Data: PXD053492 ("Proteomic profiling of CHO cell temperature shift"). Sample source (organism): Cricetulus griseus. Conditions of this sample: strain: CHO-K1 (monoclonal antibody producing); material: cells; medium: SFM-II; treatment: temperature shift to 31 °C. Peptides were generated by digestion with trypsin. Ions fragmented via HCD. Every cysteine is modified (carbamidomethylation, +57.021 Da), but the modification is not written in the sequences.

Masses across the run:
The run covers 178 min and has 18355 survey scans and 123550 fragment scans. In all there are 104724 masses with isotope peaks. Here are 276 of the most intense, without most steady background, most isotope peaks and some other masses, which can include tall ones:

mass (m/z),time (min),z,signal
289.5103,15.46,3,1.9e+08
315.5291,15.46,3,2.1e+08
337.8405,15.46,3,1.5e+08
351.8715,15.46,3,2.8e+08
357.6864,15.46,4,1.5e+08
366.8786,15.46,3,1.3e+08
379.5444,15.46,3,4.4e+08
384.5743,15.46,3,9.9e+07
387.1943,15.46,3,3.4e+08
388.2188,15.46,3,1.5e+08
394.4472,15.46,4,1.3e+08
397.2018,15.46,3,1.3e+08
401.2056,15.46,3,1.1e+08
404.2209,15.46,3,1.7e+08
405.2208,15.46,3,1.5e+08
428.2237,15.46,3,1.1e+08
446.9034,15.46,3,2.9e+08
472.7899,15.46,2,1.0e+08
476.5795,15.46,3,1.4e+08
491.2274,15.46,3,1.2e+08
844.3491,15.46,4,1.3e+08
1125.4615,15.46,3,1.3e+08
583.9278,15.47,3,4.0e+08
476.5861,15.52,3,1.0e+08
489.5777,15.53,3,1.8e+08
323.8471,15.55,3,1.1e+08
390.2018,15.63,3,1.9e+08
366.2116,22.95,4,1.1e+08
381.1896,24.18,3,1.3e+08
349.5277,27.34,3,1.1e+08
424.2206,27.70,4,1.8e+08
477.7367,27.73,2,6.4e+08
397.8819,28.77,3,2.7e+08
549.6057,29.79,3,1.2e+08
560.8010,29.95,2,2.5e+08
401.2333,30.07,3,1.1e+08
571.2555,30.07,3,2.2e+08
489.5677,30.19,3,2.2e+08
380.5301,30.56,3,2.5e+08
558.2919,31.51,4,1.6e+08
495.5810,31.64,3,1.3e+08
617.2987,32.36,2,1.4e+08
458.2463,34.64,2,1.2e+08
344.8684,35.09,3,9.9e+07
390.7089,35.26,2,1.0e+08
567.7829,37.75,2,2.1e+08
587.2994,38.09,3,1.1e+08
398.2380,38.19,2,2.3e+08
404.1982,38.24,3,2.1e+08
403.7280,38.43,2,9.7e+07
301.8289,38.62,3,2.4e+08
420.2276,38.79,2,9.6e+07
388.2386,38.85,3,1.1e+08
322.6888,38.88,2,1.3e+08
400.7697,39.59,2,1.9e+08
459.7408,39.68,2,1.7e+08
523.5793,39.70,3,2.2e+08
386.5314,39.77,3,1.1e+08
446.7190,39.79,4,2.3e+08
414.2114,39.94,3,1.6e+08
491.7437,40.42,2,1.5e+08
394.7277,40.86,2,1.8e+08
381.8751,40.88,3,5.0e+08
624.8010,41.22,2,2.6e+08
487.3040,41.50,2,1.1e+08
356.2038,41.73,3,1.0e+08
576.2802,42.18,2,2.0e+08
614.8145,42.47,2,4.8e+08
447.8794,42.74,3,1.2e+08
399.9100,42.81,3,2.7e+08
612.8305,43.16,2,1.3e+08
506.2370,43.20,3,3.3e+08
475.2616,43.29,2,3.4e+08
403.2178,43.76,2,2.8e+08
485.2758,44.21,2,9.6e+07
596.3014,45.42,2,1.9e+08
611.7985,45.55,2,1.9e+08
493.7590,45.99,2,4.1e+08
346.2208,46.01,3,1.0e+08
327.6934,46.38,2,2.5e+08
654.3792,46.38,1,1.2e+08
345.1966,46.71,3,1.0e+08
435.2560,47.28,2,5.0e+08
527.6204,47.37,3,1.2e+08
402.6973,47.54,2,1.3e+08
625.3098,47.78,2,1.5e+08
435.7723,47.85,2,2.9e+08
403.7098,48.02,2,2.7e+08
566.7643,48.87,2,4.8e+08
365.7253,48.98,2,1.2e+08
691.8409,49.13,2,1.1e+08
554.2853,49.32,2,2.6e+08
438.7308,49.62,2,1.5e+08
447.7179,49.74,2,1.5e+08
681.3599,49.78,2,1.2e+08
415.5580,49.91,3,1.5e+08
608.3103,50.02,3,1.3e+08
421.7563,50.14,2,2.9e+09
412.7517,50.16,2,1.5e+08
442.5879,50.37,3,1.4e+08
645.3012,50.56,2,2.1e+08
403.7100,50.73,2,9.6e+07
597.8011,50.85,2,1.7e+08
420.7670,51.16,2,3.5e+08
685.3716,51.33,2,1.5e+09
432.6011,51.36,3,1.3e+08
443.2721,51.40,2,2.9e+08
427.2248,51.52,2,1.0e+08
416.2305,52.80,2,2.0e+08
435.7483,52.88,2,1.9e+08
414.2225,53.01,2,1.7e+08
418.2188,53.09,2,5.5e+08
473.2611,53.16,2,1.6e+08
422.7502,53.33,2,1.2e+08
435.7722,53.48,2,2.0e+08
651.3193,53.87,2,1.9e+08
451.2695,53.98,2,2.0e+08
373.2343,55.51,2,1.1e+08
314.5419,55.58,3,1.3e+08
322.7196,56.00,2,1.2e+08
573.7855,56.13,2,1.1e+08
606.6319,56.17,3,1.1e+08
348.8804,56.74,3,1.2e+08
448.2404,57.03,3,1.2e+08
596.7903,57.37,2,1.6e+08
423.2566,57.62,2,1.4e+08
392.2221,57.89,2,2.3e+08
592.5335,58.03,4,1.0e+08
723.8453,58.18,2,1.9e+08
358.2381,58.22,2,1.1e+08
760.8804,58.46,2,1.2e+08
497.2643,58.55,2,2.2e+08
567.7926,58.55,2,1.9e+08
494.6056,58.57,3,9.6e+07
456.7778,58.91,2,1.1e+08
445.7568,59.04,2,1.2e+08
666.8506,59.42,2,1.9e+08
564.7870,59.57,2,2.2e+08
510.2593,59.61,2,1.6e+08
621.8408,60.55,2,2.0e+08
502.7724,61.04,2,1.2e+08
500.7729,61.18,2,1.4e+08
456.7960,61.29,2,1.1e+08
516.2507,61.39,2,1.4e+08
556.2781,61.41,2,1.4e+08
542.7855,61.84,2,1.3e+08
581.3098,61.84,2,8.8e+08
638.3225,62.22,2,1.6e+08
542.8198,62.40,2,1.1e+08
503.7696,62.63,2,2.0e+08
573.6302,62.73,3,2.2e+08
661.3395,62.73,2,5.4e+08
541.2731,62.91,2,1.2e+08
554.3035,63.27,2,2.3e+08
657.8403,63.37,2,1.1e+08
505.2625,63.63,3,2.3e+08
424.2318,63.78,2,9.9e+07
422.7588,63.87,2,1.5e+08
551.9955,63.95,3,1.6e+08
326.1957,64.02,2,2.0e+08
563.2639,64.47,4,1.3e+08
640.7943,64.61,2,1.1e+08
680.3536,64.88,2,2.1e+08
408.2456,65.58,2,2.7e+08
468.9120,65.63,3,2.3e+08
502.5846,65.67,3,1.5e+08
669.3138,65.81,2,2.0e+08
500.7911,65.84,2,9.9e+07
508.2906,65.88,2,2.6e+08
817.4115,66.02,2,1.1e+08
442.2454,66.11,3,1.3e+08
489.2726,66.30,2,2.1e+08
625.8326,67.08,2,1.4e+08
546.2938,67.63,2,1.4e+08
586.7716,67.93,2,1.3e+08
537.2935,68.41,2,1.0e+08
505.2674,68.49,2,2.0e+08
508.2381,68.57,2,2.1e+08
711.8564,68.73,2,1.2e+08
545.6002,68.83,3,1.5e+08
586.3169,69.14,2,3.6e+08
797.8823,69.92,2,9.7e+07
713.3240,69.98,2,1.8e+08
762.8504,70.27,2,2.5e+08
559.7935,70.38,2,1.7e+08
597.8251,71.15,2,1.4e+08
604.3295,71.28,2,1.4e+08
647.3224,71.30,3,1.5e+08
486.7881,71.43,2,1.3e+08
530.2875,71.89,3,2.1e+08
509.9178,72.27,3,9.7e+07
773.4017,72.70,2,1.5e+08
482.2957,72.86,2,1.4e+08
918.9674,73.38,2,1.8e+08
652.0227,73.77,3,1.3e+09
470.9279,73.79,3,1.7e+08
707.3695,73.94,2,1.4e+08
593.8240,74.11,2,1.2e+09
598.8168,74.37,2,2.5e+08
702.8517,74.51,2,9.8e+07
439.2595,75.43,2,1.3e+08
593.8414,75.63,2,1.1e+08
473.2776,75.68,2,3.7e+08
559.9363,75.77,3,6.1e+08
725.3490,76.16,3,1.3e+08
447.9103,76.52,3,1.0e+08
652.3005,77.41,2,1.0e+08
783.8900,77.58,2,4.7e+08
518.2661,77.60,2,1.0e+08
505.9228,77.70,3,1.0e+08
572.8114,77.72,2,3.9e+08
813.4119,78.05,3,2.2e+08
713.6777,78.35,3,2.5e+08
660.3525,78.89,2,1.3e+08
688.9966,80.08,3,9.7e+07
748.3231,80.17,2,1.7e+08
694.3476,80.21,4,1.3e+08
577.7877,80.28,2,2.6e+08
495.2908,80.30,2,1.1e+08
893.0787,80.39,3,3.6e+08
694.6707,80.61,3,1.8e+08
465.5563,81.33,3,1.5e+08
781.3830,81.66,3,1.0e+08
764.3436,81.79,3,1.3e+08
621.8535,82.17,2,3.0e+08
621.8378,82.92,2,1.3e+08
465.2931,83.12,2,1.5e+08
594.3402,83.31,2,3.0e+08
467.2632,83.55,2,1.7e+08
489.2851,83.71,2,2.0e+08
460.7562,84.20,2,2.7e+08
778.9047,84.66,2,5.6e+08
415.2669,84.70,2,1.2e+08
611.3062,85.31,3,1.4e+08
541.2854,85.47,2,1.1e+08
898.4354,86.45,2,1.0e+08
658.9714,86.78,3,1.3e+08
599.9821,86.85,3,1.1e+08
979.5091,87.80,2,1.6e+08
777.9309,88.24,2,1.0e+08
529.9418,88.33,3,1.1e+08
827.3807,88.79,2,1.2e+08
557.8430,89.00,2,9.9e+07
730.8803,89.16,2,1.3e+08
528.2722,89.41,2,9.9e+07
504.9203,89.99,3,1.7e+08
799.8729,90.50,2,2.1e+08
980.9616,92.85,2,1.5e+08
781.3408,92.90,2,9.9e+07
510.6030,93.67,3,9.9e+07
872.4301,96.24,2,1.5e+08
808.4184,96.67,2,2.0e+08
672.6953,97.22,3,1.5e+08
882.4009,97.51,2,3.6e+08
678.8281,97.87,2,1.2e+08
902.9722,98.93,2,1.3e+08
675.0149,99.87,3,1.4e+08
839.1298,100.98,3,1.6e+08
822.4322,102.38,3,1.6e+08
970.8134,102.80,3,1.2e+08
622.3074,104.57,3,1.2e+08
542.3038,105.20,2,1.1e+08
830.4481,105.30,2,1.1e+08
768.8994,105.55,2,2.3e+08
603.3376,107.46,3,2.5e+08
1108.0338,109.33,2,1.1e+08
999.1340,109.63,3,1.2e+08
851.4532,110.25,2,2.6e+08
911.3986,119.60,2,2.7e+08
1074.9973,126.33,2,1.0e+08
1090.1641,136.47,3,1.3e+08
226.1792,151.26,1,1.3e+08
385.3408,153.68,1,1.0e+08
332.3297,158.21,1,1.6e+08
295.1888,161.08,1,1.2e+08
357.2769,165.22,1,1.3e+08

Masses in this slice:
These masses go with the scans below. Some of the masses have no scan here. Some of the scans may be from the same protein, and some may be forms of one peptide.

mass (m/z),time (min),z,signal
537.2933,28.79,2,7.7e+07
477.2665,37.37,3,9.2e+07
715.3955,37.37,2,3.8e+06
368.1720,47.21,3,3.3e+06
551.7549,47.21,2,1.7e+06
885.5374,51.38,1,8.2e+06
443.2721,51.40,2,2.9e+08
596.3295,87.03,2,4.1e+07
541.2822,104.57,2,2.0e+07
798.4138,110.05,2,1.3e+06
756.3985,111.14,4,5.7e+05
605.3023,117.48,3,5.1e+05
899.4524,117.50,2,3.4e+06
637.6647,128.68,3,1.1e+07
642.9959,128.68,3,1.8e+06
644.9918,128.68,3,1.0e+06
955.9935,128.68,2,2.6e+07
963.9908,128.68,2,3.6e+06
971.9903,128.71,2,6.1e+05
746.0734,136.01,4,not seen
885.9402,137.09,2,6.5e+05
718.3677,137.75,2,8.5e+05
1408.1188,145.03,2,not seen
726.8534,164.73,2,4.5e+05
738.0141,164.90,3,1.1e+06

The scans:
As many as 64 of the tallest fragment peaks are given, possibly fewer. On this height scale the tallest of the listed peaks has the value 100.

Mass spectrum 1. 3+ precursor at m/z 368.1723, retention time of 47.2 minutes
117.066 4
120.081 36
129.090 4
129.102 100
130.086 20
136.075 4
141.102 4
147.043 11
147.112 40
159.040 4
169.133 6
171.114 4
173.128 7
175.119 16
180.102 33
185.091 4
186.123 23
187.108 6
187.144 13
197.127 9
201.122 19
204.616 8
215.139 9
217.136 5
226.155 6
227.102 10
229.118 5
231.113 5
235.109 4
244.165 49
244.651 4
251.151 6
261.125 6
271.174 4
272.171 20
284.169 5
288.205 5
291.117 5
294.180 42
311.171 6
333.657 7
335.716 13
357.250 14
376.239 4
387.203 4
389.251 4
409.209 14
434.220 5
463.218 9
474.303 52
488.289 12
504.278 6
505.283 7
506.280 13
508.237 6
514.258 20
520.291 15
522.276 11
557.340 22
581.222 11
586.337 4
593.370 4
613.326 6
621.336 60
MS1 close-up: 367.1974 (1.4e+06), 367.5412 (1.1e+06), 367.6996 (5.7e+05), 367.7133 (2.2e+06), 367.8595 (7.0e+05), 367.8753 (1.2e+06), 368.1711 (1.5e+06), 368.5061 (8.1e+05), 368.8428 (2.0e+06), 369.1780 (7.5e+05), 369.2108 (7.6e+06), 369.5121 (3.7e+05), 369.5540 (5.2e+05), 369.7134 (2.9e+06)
Sequence: SSQYDLDFK
Confidence: 98%
Source protein: a variant or close relative of phosphopyruvate hydratase (LOC113830659, A0A9J7JD91)
Explained peaks:
129.102  y1-H2O
294.180  y2
147.112  y1
120.081  Imm-F
130.086  y1-NH3
409.209  y3
581.222  b5
504.278  y4-H2O
508.237  y8^2
136.075  Imm-Y

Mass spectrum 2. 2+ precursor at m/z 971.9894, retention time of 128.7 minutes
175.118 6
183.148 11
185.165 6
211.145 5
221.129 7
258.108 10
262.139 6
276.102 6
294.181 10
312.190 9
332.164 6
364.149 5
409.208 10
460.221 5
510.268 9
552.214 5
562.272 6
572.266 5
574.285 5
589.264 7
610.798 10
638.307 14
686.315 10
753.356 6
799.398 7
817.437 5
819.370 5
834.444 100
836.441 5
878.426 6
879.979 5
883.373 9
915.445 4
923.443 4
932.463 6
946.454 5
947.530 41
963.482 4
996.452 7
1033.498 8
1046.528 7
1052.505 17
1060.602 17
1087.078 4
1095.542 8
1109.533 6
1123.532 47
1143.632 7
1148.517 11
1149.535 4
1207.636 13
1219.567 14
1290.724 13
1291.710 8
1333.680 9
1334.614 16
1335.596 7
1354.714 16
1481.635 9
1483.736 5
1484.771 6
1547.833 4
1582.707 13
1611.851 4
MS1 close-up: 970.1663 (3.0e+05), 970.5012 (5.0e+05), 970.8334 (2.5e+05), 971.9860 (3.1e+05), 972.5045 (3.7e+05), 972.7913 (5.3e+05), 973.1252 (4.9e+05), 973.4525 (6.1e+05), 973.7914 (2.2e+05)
Sequence: LAM[+15.9949]QEFM[+15.9949]ILPVGASTFR
Confidence: 99%
Source protein: phosphopyruvate hydratase (LOC113830659, A0A9J7JD91)
Explained peaks:
834.444  y8
947.530  y9
1060.602  y10
1354.714  y12
1290.724  y12-CH4SO
1207.636  y11
183.148  internal LP-CO
409.208  y8-NH3^2
510.268  y4
883.373  b7
589.264  b5
996.452  b8
1109.533  b9
276.102  internal M[+15.9949]Q
332.164  b3
175.118  y1
1483.736  y13
819.370  b7-CH4SO
460.221  b4
211.145  internal LP
552.214  internal M[+15.9949]QEF
963.482  precursor-NH3^2
915.445  y16^2
Probable second peptide in the scan: GAELPRDPSEAPITFDADSFLNYFDK [z=3] - b3 258.108, y2 262.139, y4 572.266, y5 686.315, y6 799.398, y8 1033.498, b11 1123.532, y9 1148.517, y10 1219.567, y13 1582.707

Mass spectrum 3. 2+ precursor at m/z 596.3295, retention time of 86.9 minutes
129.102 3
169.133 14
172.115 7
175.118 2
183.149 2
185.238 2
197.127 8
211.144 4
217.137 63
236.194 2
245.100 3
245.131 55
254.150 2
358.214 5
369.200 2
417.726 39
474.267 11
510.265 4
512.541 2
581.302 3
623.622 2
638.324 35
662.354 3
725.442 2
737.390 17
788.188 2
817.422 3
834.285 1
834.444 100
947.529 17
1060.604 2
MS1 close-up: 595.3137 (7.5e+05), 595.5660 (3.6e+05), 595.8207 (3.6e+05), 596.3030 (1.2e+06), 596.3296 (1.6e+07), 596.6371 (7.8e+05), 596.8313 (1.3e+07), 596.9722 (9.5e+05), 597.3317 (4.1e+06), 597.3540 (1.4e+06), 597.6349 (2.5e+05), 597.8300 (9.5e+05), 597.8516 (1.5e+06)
Against scan 2, the neutral mass is about 751.32 Da lighter. Recurring here: that scan's y1, y4, y8, y9 and y10. Shifted by that mass: that scan's b8 to 245.131 (b2 here), b9 to 358.214 (b3 here).
Sequence: MILPVGASTFR
Confidence: 99%
Source protein: phosphopyruvate hydratase (LOC113830659, A0A9J7JD91)
Explained peaks:
834.444  y8
217.137  a2
245.131  b2
417.726  y8^2
638.324  y6
737.390  y7
947.529  y9
169.133  internal PV-CO
474.267  y9^2
197.127  internal PV
358.214  b3
211.144  internal LP
510.265  y4
581.302  y5
817.422  y8-NH3
183.149  internal LP-CO
1060.604  y10
369.200  y7^2
254.150  internal PVG
175.118  y1

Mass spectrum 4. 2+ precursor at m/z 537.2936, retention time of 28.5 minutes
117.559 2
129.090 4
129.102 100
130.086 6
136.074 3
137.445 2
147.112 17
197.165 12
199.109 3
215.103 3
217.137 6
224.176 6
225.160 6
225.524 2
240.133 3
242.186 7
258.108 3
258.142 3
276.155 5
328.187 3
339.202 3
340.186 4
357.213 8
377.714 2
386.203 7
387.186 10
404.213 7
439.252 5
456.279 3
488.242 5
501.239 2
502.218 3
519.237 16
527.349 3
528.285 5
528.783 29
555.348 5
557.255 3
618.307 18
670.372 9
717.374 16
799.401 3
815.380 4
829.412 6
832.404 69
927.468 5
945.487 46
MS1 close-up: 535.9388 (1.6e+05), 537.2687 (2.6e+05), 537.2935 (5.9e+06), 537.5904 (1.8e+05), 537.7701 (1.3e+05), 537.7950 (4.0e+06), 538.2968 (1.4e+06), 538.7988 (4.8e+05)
Sequence: KLDVVDQEK
Confidence: 99%
Source protein: phosphopyruvate hydratase (LOC113830659, A0A9J7JD91)
Explained peaks:
129.102  y1-H2O
832.404  y7
945.487  y8
528.783  precursor-NH3^2
618.307  y5
147.112  y1
717.374  y6
519.237  y4
387.186  y3-NH3
670.372  b6
357.213  b3
404.213  y3
386.203  y3-H2O
242.186  b2
130.086  y1-NH3
224.176  b2-H2O
225.160  b2-NH3
276.155  y2
439.252  b4-NH3
528.285  precursor-H2O^2
555.348  b5
927.468  b8
815.380  y7-NH3
340.186  b3-NH3
215.103  internal DV
456.279  b4
258.142  y2-H2O
502.218  y4-NH3
339.202  b3-H2O
328.187  internal LDV
258.108  internal QE

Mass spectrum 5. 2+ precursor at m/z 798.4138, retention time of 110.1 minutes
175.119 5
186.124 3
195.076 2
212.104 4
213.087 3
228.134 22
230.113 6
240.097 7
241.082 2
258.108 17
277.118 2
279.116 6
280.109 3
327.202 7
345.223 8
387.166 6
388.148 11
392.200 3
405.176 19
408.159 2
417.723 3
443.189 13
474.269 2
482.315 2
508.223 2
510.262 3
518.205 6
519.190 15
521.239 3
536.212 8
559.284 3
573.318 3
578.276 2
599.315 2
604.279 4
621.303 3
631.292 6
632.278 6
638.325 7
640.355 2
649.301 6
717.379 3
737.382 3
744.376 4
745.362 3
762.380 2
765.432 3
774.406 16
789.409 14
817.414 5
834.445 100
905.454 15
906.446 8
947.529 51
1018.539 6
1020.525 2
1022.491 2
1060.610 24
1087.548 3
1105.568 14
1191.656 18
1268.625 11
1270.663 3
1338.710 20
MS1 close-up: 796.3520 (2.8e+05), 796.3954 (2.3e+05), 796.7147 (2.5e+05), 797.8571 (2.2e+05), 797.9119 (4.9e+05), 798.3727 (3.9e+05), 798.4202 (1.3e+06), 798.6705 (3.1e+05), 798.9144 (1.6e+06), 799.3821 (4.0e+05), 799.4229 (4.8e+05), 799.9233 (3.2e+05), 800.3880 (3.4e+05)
Relative to scan 3, this peptide measures about 404.17 Da heavier. The peaks in common include scan 3's y4, y6, y7, y8, y8^2, y9, y9^2 and y10. Shifted by that mass: that scan's b2 to 649.301 (b5 here), b3 to 762.380 (b6 here).
Sequence: QEFMILPVGASTFR
Confidence: 99%
Source protein: phosphopyruvate hydratase (LOC113830659, A0A9J7JD91)
Explained peaks:
834.445  y8
947.529  y9
1060.610  y10
228.134  internal VGA
1338.710  y12
405.176  b3
1191.656  y11
258.108  b2
519.190  b4-NH3
789.409  precursor-H2O^2
388.148  b3-NH3
536.212  b4
240.097  b2-H2O
638.325  y6
230.113  a2
632.278  b5-NH3
387.166  b3-H2O
649.301  b5
518.205  b4-H2O
631.292  b5-H2O
279.116  internal FM
175.119  y1
817.414  y8-NH3
744.376  b6-H2O
510.262  y4
392.200  internal FMI
621.303  y6-NH3
417.723  y8^2
745.362  b6-NH3
737.382  y7
521.239  internal EFMI
762.380  b6
474.269  y9^2
241.082  b2-NH3
508.223  a4
408.159  internal EFM
277.118  internal EF

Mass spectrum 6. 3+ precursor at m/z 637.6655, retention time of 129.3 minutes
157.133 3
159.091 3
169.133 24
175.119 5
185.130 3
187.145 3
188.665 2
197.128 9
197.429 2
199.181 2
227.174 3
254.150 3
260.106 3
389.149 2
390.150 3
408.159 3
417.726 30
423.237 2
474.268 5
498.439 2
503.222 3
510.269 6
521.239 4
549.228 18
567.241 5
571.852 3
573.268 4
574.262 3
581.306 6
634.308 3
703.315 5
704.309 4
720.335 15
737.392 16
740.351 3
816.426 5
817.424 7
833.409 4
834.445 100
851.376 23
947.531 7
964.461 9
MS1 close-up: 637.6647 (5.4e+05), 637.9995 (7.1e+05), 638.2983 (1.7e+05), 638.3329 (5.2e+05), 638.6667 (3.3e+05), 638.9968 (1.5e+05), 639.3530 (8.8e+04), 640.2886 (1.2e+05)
Relative to scan 2, this peptide measures about 31.99 Da lighter. Shared peaks include that scan's y1, y4, y8 and y9. Shifted by that mass: that scan's b7 to 851.376, b8 to 964.461.
Sequence: LAMQEFMILPVGASTFR
Confidence: 99%
Source protein: phosphopyruvate hydratase (LOC113830659, A0A9J7JD91)
Explained peaks:
834.445  y8
417.726  y8^2
169.133  internal PV-CO
851.376  b7
737.392  y7
720.335  b6
964.461  b8
197.128  internal PV
947.531  y9
817.424  y8-NH3
510.269  y4
581.306  y5
175.119  y1
474.268  y9^2
703.315  b6-NH3
521.239  internal EFMI
573.268  b5
260.106  internal MQ
157.133  a2
185.130  b2
254.150  internal PVG
227.174  internal IL
390.150  internal EFM-H2O
408.159  internal EFM
423.237  y3
389.149  internal MQE
199.181  internal IL-CO

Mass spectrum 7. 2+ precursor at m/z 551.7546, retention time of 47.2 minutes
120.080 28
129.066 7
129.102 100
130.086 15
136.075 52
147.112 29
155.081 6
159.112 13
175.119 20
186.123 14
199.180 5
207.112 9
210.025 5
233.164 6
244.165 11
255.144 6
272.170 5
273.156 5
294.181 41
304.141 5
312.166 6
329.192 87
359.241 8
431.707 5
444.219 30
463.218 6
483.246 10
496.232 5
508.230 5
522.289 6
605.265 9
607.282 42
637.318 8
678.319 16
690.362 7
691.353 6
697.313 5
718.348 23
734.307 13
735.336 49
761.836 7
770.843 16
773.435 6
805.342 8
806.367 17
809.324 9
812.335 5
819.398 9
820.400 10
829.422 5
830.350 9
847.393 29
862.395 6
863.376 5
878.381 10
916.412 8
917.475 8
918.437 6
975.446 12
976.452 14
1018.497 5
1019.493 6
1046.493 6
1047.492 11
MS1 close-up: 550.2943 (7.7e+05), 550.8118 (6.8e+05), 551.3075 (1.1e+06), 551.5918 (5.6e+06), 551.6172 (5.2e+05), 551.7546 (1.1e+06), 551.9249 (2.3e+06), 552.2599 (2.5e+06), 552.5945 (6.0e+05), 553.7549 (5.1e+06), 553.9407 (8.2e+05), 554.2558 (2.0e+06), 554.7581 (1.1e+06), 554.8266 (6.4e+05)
Sequence: SSQYDLDFK
Confidence: 99%
Source protein: a variant or close relative of phosphopyruvate hydratase (LOC113830659, A0A9J7JD91)
Explained peaks:
129.102  y1-H2O
136.075  Imm-Y
294.181  y2
147.112  y1
120.080  Imm-F
130.086  y1-NH3
809.324  b7
637.318  y5
522.289  y4
Probable second peptide in the scan: IFRDGEEAGAYDGPR [z=3] - y1 175.119, y2 272.170, y3 329.192, y4 444.219, y5 607.282, y6 678.319, b6 718.348, y7 735.336, b7 847.393, b9 975.446, b10 1046.493

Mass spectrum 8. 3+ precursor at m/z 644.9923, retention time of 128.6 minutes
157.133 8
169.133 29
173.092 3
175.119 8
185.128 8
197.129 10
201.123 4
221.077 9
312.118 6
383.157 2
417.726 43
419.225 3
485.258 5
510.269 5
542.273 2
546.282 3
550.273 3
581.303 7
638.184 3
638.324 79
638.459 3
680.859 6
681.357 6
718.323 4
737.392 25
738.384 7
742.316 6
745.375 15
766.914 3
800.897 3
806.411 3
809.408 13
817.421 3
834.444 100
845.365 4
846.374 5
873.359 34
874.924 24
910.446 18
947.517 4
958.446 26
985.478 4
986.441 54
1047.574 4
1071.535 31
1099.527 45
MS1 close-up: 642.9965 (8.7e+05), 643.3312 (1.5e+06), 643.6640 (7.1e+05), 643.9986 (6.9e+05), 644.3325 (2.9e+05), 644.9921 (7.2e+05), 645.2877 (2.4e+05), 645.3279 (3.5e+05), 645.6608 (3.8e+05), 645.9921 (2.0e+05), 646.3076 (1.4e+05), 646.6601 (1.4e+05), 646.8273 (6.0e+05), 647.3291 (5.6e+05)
Against scan 6, the neutral mass is about 21.98 Da heavier. Recurring here: that scan's b2, y1, y4, y5, y7, y8 and y8^2. Shifted by that mass: scan 6's b6 to 742.316, b7 to 873.359, b8 to 986.441.
Sequence: LAMQEFMILPVGASTFR, carrying a sodium ion in place of a proton (+21.982 Da) at an undetermined site
Confidence: 90%
Source protein: phosphopyruvate hydratase (LOC113830659, A0A9J7JD91)
Explained peaks:
834.444  y8
638.324  y6
986.441  b8
1099.527  b9
417.726  y8^2
873.359  b7
1071.535  a9
169.133  internal PV-CO
958.446  a8
737.392  y7
874.924  y15^2
910.446  y16^2
745.375  y13^2
809.408  y14^2
197.129  internal PV
185.128  b2
157.133  a2
175.119  y1
581.303  y5
742.316  b6
510.269  y4
845.365  a7
817.421  y8-NH3
800.897  y14-NH3^2

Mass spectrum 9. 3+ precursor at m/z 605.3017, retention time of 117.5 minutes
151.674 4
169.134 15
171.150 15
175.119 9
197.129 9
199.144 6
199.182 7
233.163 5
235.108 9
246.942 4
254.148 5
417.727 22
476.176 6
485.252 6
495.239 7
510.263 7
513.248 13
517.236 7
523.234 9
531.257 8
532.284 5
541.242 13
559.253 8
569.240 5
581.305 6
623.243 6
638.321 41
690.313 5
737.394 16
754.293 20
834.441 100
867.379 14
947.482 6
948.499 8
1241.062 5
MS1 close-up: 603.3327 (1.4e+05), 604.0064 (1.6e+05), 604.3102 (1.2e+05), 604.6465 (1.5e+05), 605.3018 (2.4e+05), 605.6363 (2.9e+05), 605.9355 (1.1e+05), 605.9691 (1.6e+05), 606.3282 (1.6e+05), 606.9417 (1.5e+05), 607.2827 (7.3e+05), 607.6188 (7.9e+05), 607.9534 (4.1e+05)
Against scan 2, the neutral mass is about 129.08 Da lighter. Recurring here: scan 2's y1, y4 and y8. Shifted by that mass: scan 2's b7 to 754.293 (b6 here), b8 to 867.379 (b7 here).
Sequence: AM[+15.9949]QEFMILPVGASTFR
Confidence: 95%
Source protein: phosphopyruvate hydratase (LOC113830659, A0A9J7JD91)
Explained peaks:
834.441  y8
638.321  y6
417.727  y8^2
754.293  b6
737.394  y7
169.134  internal PV-CO
867.379  b7
197.129  internal PV
175.119  y1
559.253  b5-CH4SO
510.263  y4
623.243  b5
476.176  b4
581.305  y5
254.148  internal PVG

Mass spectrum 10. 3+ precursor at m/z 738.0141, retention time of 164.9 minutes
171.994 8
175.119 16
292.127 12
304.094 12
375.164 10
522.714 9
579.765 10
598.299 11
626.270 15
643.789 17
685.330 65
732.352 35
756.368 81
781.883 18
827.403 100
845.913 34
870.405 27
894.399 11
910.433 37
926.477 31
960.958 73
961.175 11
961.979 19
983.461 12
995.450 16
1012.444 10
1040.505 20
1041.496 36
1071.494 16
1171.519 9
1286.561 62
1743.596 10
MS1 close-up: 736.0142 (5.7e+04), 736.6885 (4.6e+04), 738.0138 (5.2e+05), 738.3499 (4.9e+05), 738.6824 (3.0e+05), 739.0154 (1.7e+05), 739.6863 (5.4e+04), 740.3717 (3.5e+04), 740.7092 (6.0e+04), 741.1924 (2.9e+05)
Sequence: no confident match

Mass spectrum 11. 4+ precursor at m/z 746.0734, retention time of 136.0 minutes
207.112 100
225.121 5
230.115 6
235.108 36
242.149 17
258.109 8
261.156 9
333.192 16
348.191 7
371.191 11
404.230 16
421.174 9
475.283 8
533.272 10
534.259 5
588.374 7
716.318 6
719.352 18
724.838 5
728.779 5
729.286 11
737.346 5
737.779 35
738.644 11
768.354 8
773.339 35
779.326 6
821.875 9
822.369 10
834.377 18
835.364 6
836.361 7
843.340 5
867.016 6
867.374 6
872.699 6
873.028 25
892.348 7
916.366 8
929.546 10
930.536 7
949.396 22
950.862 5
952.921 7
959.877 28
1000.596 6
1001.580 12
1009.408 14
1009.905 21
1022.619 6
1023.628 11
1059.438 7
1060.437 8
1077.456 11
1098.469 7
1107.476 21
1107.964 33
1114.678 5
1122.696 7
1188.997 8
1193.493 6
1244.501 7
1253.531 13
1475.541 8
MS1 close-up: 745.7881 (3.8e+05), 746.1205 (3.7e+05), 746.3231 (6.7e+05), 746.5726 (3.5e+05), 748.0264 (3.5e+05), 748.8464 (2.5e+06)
Sequence: SFIQEYPVVSIEDPFDQDDWEAWK with a calcium ion in place of two protons (+37.947 Da); the site is not settled
Confidence: 90%
Source protein: phosphopyruvate hydratase (LOC113830659, A0A9J7JD91)
Explained peaks:
207.112  a2
235.108  b2
959.877  y15^2
949.396  y7
1107.476  y18^2
1009.905  y16^2 13C
719.352  y5
834.377  y6
242.149  internal IQ
404.230  y3
333.192  y2
1009.408  y16^2
1253.531  y20^2
371.191  internal IQE
1077.456  y8
533.272  y4
421.174  internal QEY
916.366  y14^2
258.109  internal QE
768.354  b6
1060.437  y8-NH3
1188.997  y19^2
1098.469  y18-H2O^2
1059.438  y8-H2O
348.191  b3
230.115  internal QE-CO
534.259  internal IQEY
950.862  y15-H2O^2

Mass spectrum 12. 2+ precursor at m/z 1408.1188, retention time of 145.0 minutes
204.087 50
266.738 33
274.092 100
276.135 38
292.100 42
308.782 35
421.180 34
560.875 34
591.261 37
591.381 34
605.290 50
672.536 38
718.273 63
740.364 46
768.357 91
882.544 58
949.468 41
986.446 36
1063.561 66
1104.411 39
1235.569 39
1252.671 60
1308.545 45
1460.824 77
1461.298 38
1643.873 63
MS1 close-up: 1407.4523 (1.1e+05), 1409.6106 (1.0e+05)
Sequence: SFIQEYPVVSIEDPFDQDDWEAW
Confidence: 60%
Close rivals: another sequence or form (confidence 40%)
Source protein: phosphopyruvate hydratase (LOC113830659, A0A9J7JD91), if the peptide is right
Explained peaks:
768.357  b6
1063.561  b9
718.273  internal PFDQDD
605.290  b5
740.364  a6
276.135  y2
591.261  y4

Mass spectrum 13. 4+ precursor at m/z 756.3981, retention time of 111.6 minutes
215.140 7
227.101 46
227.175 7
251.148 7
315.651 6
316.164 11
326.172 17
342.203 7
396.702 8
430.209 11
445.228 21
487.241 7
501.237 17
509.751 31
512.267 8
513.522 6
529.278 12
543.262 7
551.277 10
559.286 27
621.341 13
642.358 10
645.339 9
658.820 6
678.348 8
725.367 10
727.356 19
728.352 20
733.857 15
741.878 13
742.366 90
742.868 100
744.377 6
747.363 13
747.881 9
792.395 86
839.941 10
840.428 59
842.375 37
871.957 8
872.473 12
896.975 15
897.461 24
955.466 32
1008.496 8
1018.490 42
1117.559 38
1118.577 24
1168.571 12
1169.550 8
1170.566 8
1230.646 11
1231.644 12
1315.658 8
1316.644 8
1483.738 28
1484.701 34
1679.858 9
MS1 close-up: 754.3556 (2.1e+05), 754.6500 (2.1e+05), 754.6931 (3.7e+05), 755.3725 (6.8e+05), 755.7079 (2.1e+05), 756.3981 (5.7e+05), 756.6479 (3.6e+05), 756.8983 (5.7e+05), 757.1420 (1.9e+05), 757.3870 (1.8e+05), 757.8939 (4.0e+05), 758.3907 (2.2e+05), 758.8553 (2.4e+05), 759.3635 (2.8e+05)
Sequence: HIADLAGNPEVILPVPAFNVIN[+0.9840]GGSHAGNK
Confidence: 95%
Source protein: phosphopyruvate hydratase (LOC113830659, A0A9J7JD91)
Explained peaks:
742.868  y15^2 13C
742.366  y15^2
792.395  b8
840.428  y17^2
227.101  internal PE
1018.490  b10
1117.559  b11
842.375  y9
955.466  y10
509.751  b10^2
1483.738  y15
559.286  b11^2
445.228  b9^2
727.356  y8
501.237  b10-NH3^2
326.172  internal PEV
896.975  y18^2
733.857  y15-NH3^2
621.341  b6
1168.571  y12
1231.644  b12 13C
529.278  internal PAFNV
316.164  internal PAF
1230.646  b12
430.209  internal PAFN
642.358  internal PAFNVI
1679.858  y17
1315.658  y13
678.348  b7
396.702  b8^2
342.203  internal EVI
251.148  b2
227.175  internal IL

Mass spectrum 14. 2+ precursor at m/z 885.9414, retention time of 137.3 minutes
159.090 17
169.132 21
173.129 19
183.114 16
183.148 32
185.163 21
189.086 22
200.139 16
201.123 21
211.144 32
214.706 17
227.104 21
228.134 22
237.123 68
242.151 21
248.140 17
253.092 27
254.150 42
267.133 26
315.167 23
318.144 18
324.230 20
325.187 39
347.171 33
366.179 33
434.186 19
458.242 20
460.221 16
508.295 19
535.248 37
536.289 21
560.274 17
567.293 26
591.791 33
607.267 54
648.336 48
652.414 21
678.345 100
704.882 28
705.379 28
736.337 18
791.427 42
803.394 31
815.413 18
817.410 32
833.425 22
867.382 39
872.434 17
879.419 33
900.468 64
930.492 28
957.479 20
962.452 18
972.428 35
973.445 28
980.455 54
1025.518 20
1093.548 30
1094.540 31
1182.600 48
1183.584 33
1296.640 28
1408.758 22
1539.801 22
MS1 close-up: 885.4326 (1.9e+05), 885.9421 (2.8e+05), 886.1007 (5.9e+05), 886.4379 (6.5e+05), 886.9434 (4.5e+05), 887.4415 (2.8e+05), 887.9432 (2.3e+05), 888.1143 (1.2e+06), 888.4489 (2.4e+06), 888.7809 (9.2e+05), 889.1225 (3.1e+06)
Sequence: LAM[+15.9949]QEFMILPVGASTF
Confidence: 90%
Source protein: phosphopyruvate hydratase (LOC113830659, A0A9J7JD91)
Explained peaks:
678.345  y7
980.455  b8
791.427  y8
254.150  internal PVG
867.382  b7
325.187  internal PVGA
1093.548  b9
267.133  y2
315.167  internal VGAS
228.134  internal VGA
324.230  internal ILP
962.452  b8-H2O
736.337  b6
460.221  b4

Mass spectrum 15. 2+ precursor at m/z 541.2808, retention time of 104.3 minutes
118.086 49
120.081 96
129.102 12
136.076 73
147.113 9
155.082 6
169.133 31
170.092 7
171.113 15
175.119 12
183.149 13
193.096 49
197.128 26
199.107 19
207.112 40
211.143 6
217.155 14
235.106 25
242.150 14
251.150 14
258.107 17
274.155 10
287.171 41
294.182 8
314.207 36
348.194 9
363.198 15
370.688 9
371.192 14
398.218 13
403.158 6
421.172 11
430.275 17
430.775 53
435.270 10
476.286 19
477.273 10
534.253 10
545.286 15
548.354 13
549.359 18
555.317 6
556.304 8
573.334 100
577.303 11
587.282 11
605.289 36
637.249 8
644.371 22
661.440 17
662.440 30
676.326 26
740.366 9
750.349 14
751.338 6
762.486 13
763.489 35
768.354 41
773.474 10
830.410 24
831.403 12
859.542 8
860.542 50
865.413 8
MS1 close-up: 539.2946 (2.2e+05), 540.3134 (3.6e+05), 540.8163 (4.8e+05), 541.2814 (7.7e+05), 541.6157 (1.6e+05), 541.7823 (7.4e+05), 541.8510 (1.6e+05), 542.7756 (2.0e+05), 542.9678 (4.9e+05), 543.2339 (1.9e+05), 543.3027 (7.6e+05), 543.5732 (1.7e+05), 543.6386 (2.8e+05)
Relative to scan 11, the neutral mass is about 1899.72 Da lighter. Shared peaks include scan 11's b2, b3 and b6.
Sequence: SFIQEYPVV
Confidence: 99%
Source protein: phosphopyruvate hydratase (LOC113830659, A0A9J7JD91)
Explained peaks:
120.081  Imm-F
136.076  Imm-Y
118.086  y1
768.354  b6
207.112  a2
605.289  b5
314.207  y3
235.106  b2
371.192  internal IQE
217.155  y2
750.349  b6-H2O
421.172  internal QEY
587.282  b5-H2O
477.273  y4
534.253  internal IQEY
348.194  b3
740.366  a6
865.413  b7
751.338  b6-NH3
403.158  internal QEY-H2O

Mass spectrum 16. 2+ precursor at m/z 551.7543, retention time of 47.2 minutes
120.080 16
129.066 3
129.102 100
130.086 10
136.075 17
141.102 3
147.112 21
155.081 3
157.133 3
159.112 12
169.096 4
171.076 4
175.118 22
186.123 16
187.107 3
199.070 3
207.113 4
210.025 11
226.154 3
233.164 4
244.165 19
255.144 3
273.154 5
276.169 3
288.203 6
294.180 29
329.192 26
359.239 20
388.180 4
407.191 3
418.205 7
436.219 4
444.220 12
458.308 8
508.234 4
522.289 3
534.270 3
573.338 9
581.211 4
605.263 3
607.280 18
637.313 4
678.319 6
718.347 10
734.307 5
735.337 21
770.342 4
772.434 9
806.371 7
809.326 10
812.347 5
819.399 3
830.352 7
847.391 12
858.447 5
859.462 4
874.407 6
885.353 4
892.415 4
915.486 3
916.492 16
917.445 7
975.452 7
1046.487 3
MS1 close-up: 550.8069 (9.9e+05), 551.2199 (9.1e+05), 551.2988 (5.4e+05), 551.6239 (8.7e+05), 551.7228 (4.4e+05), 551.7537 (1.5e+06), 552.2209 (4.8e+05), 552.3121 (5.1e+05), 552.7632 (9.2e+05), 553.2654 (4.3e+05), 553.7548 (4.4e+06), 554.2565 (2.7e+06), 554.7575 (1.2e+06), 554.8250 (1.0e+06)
Same precursor as scan 7 and at about the same time. Recurring here: that scan's b7, y1, y2, y4 and y5.
Sequence: SSQYDLDFK
Confidence: 99%
Source protein: a variant or close relative of phosphopyruvate hydratase (LOC113830659, A0A9J7JD91)
Explained peaks:
129.102  y1-H2O
294.180  y2
147.112  y1
136.075  Imm-Y
120.080  Imm-F
130.086  y1-NH3
809.326  b7
508.234  y8^2
637.313  y5
581.211  b5
522.289  y4
276.169  y2-H2O
Probable second peptide in the scan: IFRDGEEAGAYDGPR [z=3] - y1 175.118, y3 329.192, y4 444.220, y5 607.280, y6 678.319, b6 718.347, y7 735.337, y8 806.371, b7 847.391, b9 975.452, b10 1046.487

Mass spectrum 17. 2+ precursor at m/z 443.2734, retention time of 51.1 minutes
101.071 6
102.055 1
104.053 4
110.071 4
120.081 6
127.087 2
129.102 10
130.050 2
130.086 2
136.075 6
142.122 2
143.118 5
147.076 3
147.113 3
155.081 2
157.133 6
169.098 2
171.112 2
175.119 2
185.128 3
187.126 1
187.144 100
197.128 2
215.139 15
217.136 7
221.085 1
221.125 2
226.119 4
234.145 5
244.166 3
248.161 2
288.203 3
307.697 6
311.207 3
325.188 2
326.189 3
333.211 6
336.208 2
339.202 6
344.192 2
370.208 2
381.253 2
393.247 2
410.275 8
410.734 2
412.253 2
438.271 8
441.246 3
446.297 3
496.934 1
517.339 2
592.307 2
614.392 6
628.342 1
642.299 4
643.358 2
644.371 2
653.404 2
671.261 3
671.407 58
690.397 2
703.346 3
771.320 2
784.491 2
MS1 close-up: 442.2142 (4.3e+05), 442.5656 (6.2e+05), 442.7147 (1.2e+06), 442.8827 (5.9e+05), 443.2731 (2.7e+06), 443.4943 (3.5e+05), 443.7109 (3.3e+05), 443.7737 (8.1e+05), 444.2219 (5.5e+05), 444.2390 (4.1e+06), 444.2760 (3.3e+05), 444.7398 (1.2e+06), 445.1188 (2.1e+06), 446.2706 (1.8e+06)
Sequence: TIGPALVSK
Confidence: 99%
Source protein: phosphopyruvate hydratase (LOC113830659, A0A9J7JD91)
Explained peaks:
187.144  a2
671.407  y7
215.139  b2
129.102  y1-H2O
157.133  internal AL-CO
307.697  y6^2
614.392  y6
339.202  internal IGPA
333.211  y3
234.145  y2
143.118  internal IG-CO
226.119  internal GPA
147.113  y1
446.297  y4
244.166  a3
185.128  internal AL
130.086  y1-NH3
171.112  internal IG
336.208  y7^2
155.081  internal GP
784.491  y8
653.404  y7-H2O
127.087  internal GP-CO
197.128  b2-H2O
169.098  internal PA
517.339  y5

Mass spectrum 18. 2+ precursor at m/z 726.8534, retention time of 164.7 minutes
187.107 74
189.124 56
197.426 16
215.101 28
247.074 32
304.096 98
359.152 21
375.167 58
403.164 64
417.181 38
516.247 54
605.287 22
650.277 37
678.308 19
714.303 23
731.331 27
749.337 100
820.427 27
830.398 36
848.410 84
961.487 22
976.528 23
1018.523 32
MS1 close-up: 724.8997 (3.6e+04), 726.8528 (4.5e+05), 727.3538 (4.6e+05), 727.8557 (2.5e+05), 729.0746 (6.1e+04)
Sequence: AGYTEQVVIGMDVA
Confidence: 90%
Source protein: phosphopyruvate hydratase (LOC113830659, A0A9J7JD91)
Explained peaks:
749.337  b7
304.096  internal GMD
848.410  b8
187.107  internal DV-CO
403.164  internal GMDV
375.167  b4-H2O
189.124  y2
417.181  y4-H2O
650.277  b6
830.398  b8-H2O
247.074  internal MD
1018.523  b10
215.101  internal DV
731.331  b7-H2O
961.487  b9
605.287  y6
359.152  internal TEQ

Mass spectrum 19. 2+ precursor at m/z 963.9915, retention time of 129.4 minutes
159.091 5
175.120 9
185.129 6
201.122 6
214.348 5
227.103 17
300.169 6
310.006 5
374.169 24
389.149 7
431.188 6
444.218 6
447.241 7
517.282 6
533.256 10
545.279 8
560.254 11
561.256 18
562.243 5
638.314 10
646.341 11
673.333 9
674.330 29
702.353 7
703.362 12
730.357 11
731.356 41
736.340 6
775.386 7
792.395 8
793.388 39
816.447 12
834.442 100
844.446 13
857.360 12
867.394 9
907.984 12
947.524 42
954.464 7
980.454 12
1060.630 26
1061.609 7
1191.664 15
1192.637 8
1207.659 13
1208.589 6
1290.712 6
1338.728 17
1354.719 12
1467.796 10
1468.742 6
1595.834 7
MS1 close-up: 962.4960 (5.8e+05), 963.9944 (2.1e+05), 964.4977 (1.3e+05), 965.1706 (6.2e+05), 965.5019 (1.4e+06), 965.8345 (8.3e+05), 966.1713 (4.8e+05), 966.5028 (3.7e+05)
Relative to scan 2, the neutral mass is about 16.00 Da lighter. The peaks in common include scan 2's y1, y8 and y9. Moved by the same mass: scan 2's b8 to 980.454, y11 to 1191.664, y12 to 1338.728.
Sequence: LAM[+15.9949]QEFMILPVGASTFR
Confidence: 99%
Source protein: phosphopyruvate hydratase (LOC113830659, A0A9J7JD91)
Explained peaks:
834.442  y8
947.524  y9
1060.630  y10
1338.728  y12
1191.664  y11
816.447  y8-H2O
980.454  b8
638.314  y6
175.120  y1
1595.834  y14
185.129  b2
736.340  b6

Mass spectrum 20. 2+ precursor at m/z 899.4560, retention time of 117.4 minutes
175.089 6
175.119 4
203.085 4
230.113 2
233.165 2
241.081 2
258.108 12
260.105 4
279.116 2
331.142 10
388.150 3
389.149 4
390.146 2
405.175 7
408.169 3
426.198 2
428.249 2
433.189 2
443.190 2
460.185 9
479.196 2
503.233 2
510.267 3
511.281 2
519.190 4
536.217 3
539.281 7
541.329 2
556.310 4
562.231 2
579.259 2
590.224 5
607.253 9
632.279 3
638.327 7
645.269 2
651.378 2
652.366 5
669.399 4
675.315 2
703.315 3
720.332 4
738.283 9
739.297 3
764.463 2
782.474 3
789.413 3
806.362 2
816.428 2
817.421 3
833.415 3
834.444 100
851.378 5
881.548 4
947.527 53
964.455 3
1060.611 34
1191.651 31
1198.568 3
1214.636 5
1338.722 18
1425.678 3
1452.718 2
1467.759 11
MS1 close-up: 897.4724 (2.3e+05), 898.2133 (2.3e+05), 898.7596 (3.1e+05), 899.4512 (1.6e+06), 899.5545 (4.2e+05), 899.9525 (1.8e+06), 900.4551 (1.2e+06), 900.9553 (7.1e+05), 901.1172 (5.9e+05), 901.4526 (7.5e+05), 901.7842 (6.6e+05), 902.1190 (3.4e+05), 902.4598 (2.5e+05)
Relative to scan 9, this peptide measures about 15.99 Da lighter. Recurring here: that scan's y1, y4, y6 and y8. Shifted by that mass: that scan's b4 to 460.185, b5 to 607.253, b7 to 851.378.
Sequence: AMQEFMILPVGASTFR
Confidence: 99%
Source protein: phosphopyruvate hydratase (LOC113830659, A0A9J7JD91)
Explained peaks:
834.444  y8
947.527  y9
1060.611  y10
1191.651  y11
1338.722  y12
258.108  internal QE
1467.759  y13
331.142  b3
460.185  b4
607.253  b5
405.175  internal QEF
638.327  y6
175.089  a2
851.378  b7
590.224  b5-NH3
260.105  internal MQ
203.085  b2
389.149  internal MQE
175.119  y1
817.421  y8-NH3
536.217  internal MQEF
964.455  b8
510.267  y4
789.413  y14-H2O^2
579.259  a5
816.428  y8-H2O
279.116  internal FM
230.113  internal QE-CO

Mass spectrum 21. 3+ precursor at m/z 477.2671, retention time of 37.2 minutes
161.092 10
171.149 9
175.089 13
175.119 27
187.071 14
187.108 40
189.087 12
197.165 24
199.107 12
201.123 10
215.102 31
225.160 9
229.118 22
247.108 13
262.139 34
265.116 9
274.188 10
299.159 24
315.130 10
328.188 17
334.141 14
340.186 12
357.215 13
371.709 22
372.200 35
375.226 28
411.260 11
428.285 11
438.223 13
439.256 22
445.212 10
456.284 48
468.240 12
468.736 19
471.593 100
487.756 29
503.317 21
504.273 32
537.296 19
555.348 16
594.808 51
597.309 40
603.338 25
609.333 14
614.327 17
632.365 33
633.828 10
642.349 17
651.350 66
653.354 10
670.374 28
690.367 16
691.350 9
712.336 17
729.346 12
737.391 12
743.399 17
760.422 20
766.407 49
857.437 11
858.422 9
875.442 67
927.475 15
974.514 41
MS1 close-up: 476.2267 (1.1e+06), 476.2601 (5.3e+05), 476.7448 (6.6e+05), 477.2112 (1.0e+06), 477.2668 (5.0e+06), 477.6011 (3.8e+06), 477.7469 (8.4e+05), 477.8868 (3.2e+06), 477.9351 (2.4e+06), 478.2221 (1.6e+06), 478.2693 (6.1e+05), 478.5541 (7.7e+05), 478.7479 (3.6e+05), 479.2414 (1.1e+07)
Compared with scan 4, the neutral mass is about 356.21 Da heavier. Recurring here: that scan's b3, b4, b5, b6 and b8. Moved by the same mass: that scan's y1 to 503.317 (y4 here), y2 to 632.365 (y5 here), y3 to 760.422 (y6 here), y4 to 875.442 (y7 here), y5 to 974.514 (y8 here).
Sequence: KLDVVDQEKIDK
Confidence: 99%
Source protein: phosphopyruvate hydratase (LOC113830659, A0A9J7JD91)
Explained peaks:
471.593  precursor-NH3^3
875.442  y7
651.350  y11^2
594.808  y10^2
456.284  b4
974.514  y8
187.108  internal DV-CO
372.200  y6-NH3^2
262.139  y2
632.365  y5
215.102  internal DV
487.756  y8^2
375.226  y3
670.374  b6
439.256  b4-NH3
229.118  internal LD
371.709  y6-H2O^2
503.317  y4
760.422  y6
537.296  y9^2
743.399  y6-NH3
328.188  internal LDV
642.349  b11^2
555.348  b5
927.475  b8
438.223  y7^2
357.215  b3
340.186  b3-NH3
857.437  y7-H2O
428.285  a4
201.123  internal LD-CO
633.828  b11-NH3^2
653.354  b6-NH3
858.422  y7-NH3
225.160  b2-NH3

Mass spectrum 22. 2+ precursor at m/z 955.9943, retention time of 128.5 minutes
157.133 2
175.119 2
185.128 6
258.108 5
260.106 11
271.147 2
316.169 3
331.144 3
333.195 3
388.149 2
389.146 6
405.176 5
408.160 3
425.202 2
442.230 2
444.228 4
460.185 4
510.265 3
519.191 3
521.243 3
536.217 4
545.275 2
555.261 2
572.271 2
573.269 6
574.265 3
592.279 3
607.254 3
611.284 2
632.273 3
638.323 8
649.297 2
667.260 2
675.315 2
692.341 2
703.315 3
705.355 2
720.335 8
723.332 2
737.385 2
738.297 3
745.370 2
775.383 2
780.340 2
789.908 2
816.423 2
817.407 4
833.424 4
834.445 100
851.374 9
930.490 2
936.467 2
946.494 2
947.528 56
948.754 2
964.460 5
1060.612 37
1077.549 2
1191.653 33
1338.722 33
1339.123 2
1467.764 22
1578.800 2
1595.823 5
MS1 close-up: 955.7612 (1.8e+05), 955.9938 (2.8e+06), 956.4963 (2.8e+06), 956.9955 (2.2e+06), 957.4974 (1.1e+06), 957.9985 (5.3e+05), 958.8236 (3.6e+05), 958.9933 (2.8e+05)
The same neutral mass as scan 6, in a different charge state. The peaks in common include that scan's b6, b7, b8, y1, y4, y7, y8 and y9.
Sequence: LAMQEFMILPVGASTFR
Confidence: 99%
Source protein: phosphopyruvate hydratase (LOC113830659, A0A9J7JD91)
Explained peaks:
834.445  y8
947.528  y9
1060.612  y10
1191.653  y11
1338.722  y12
1467.764  y13
260.106  internal MQ
851.374  b7
638.323  y6
720.335  b6
573.269  b5
389.146  internal MQE
185.128  b2
1595.823  y14
258.108  internal QE
405.176  internal QEF
964.460  b8
536.217  internal MQEF
444.228  b4
460.185  internal AMQE
703.315  b6-NH3
316.169  b3
510.265  y4
408.160  internal EFM
521.243  internal EFMI
331.144  internal AMQ
1578.800  y14-NH3
157.133  a2
737.385  y7
545.275  a5
555.261  b5-H2O
692.341  a6
1077.549  b9
789.908  y14-NH3^2
175.119  y1
936.467  a8

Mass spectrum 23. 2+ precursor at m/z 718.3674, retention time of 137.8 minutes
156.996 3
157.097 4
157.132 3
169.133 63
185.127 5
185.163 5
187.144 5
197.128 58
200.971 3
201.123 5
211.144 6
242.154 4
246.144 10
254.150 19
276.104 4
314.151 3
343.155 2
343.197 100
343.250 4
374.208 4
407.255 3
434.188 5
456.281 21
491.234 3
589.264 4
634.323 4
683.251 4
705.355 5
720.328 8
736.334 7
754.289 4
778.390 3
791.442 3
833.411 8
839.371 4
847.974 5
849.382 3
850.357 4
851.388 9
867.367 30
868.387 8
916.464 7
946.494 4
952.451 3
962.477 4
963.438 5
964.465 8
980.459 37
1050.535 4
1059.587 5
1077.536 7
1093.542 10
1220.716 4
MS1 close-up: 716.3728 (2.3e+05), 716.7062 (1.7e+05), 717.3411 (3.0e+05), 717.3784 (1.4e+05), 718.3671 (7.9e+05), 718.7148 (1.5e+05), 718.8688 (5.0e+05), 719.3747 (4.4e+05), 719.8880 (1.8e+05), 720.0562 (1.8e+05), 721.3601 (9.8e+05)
Compared with scan 14, the neutral mass is about 335.15 Da lighter. Shared peaks include that scan's b6, b7, b8 and b9. Shifted by that mass: that scan's y7 to 343.197 (y4 here), y8 to 456.281 (y5 here).
Sequence: LAM[+15.9949]QEFMILPVGA
Confidence: 99%
Source protein: phosphopyruvate hydratase (LOC113830659, A0A9J7JD91)
Explained peaks:
343.197  y4
169.133  internal PV-CO
197.128  internal PV
980.459  b8
867.367  b7
456.281  y5
254.150  internal PVG
246.144  y3
1093.542  b9
736.334  b6
916.464  b8-CH4SO
211.144  internal LP
963.438  b8-NH3
185.127  b2
157.097  internal VG
589.264  b5
157.132  a2
314.151  b3-H2O

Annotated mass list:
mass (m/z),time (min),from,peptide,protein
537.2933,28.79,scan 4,KLDVVDQEK,phosphopyruvate hydratase (A0A9J7JD91)
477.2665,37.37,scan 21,KLDVVDQEKIDK,phosphopyruvate hydratase (A0A9J7JD91)
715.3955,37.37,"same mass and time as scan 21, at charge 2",KLDVVDQEKIDK,phosphopyruvate hydratase (A0A9J7JD91)
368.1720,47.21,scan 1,SSQYDLDFK,a variant or close relative of phosphopyruvate hydratase (A0A9J7JD91)
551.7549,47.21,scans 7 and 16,SSQYDLDFK,a variant or close relative of phosphopyruvate hydratase (A0A9J7JD91)
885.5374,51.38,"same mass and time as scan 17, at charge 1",TIGPALVSK,phosphopyruvate hydratase (A0A9J7JD91)
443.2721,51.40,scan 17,TIGPALVSK,phosphopyruvate hydratase (A0A9J7JD91)
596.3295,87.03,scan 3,MILPVGASTFR,phosphopyruvate hydratase (A0A9J7JD91)
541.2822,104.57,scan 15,SFIQEYPVV,phosphopyruvate hydratase (A0A9J7JD91)
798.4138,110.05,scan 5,QEFMILPVGASTFR,phosphopyruvate hydratase (A0A9J7JD91)
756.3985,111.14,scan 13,HIADLAGNPEVILPVPAFNVIN[+0.9840]GGSHAGNK,phosphopyruvate hydratase (A0A9J7JD91)
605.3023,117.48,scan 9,AM[+15.9949]QEFMILPVGASTFR,phosphopyruvate hydratase (A0A9J7JD91)
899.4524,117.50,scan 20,AMQEFMILPVGASTFR,phosphopyruvate hydratase (A0A9J7JD91)
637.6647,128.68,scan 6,LAMQEFMILPVGASTFR,phosphopyruvate hydratase (A0A9J7JD91)
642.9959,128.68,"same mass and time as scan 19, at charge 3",LAM[+15.9949]QEFMILPVGASTFR,phosphopyruvate hydratase (A0A9J7JD91)
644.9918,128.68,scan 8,LAMQEFMILPVGASTFR with a sodium ion in place of a proton (+21.982 Da); the site is not settled,phosphopyruvate hydratase (A0A9J7JD91)
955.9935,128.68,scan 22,LAMQEFMILPVGASTFR,phosphopyruvate hydratase (A0A9J7JD91)
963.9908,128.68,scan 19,LAM[+15.9949]QEFMILPVGASTFR,phosphopyruvate hydratase (A0A9J7JD91)
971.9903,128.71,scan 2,LAM[+15.9949]QEFM[+15.9949]ILPVGASTFR,phosphopyruvate hydratase (A0A9J7JD91)
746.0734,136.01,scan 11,"SFIQEYPVVSIEDPFDQDDWEAWK and a calcium ion in place of two protons (+37.947 Da), position not fixed by the fragments",phosphopyruvate hydratase (A0A9J7JD91)
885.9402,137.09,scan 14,LAM[+15.9949]QEFMILPVGASTF,phosphopyruvate hydratase (A0A9J7JD91)
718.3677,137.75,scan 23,LAM[+15.9949]QEFMILPVGA,phosphopyruvate hydratase (A0A9J7JD91)
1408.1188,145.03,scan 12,SFIQEYPVVSIEDPFDQDDWEAW (uncertain),"phosphopyruvate hydratase (A0A9J7JD91), if the peptide is right"
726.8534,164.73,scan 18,AGYTEQVVIGMDVA,phosphopyruvate hydratase (A0A9J7JD91)
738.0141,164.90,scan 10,not assigned,-

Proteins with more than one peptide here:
- Scans 1, 2, 3, 4, 5, 6, 7, 8, 9, 11, 13, 14, 15, 16, 17, 18, 19, 20, 21, 22 and 23: 14 peptides of phosphopyruvate hydratase (LOC113830659, A0A9J7JD91) or of its close relatives. Scan 12 may belong here too.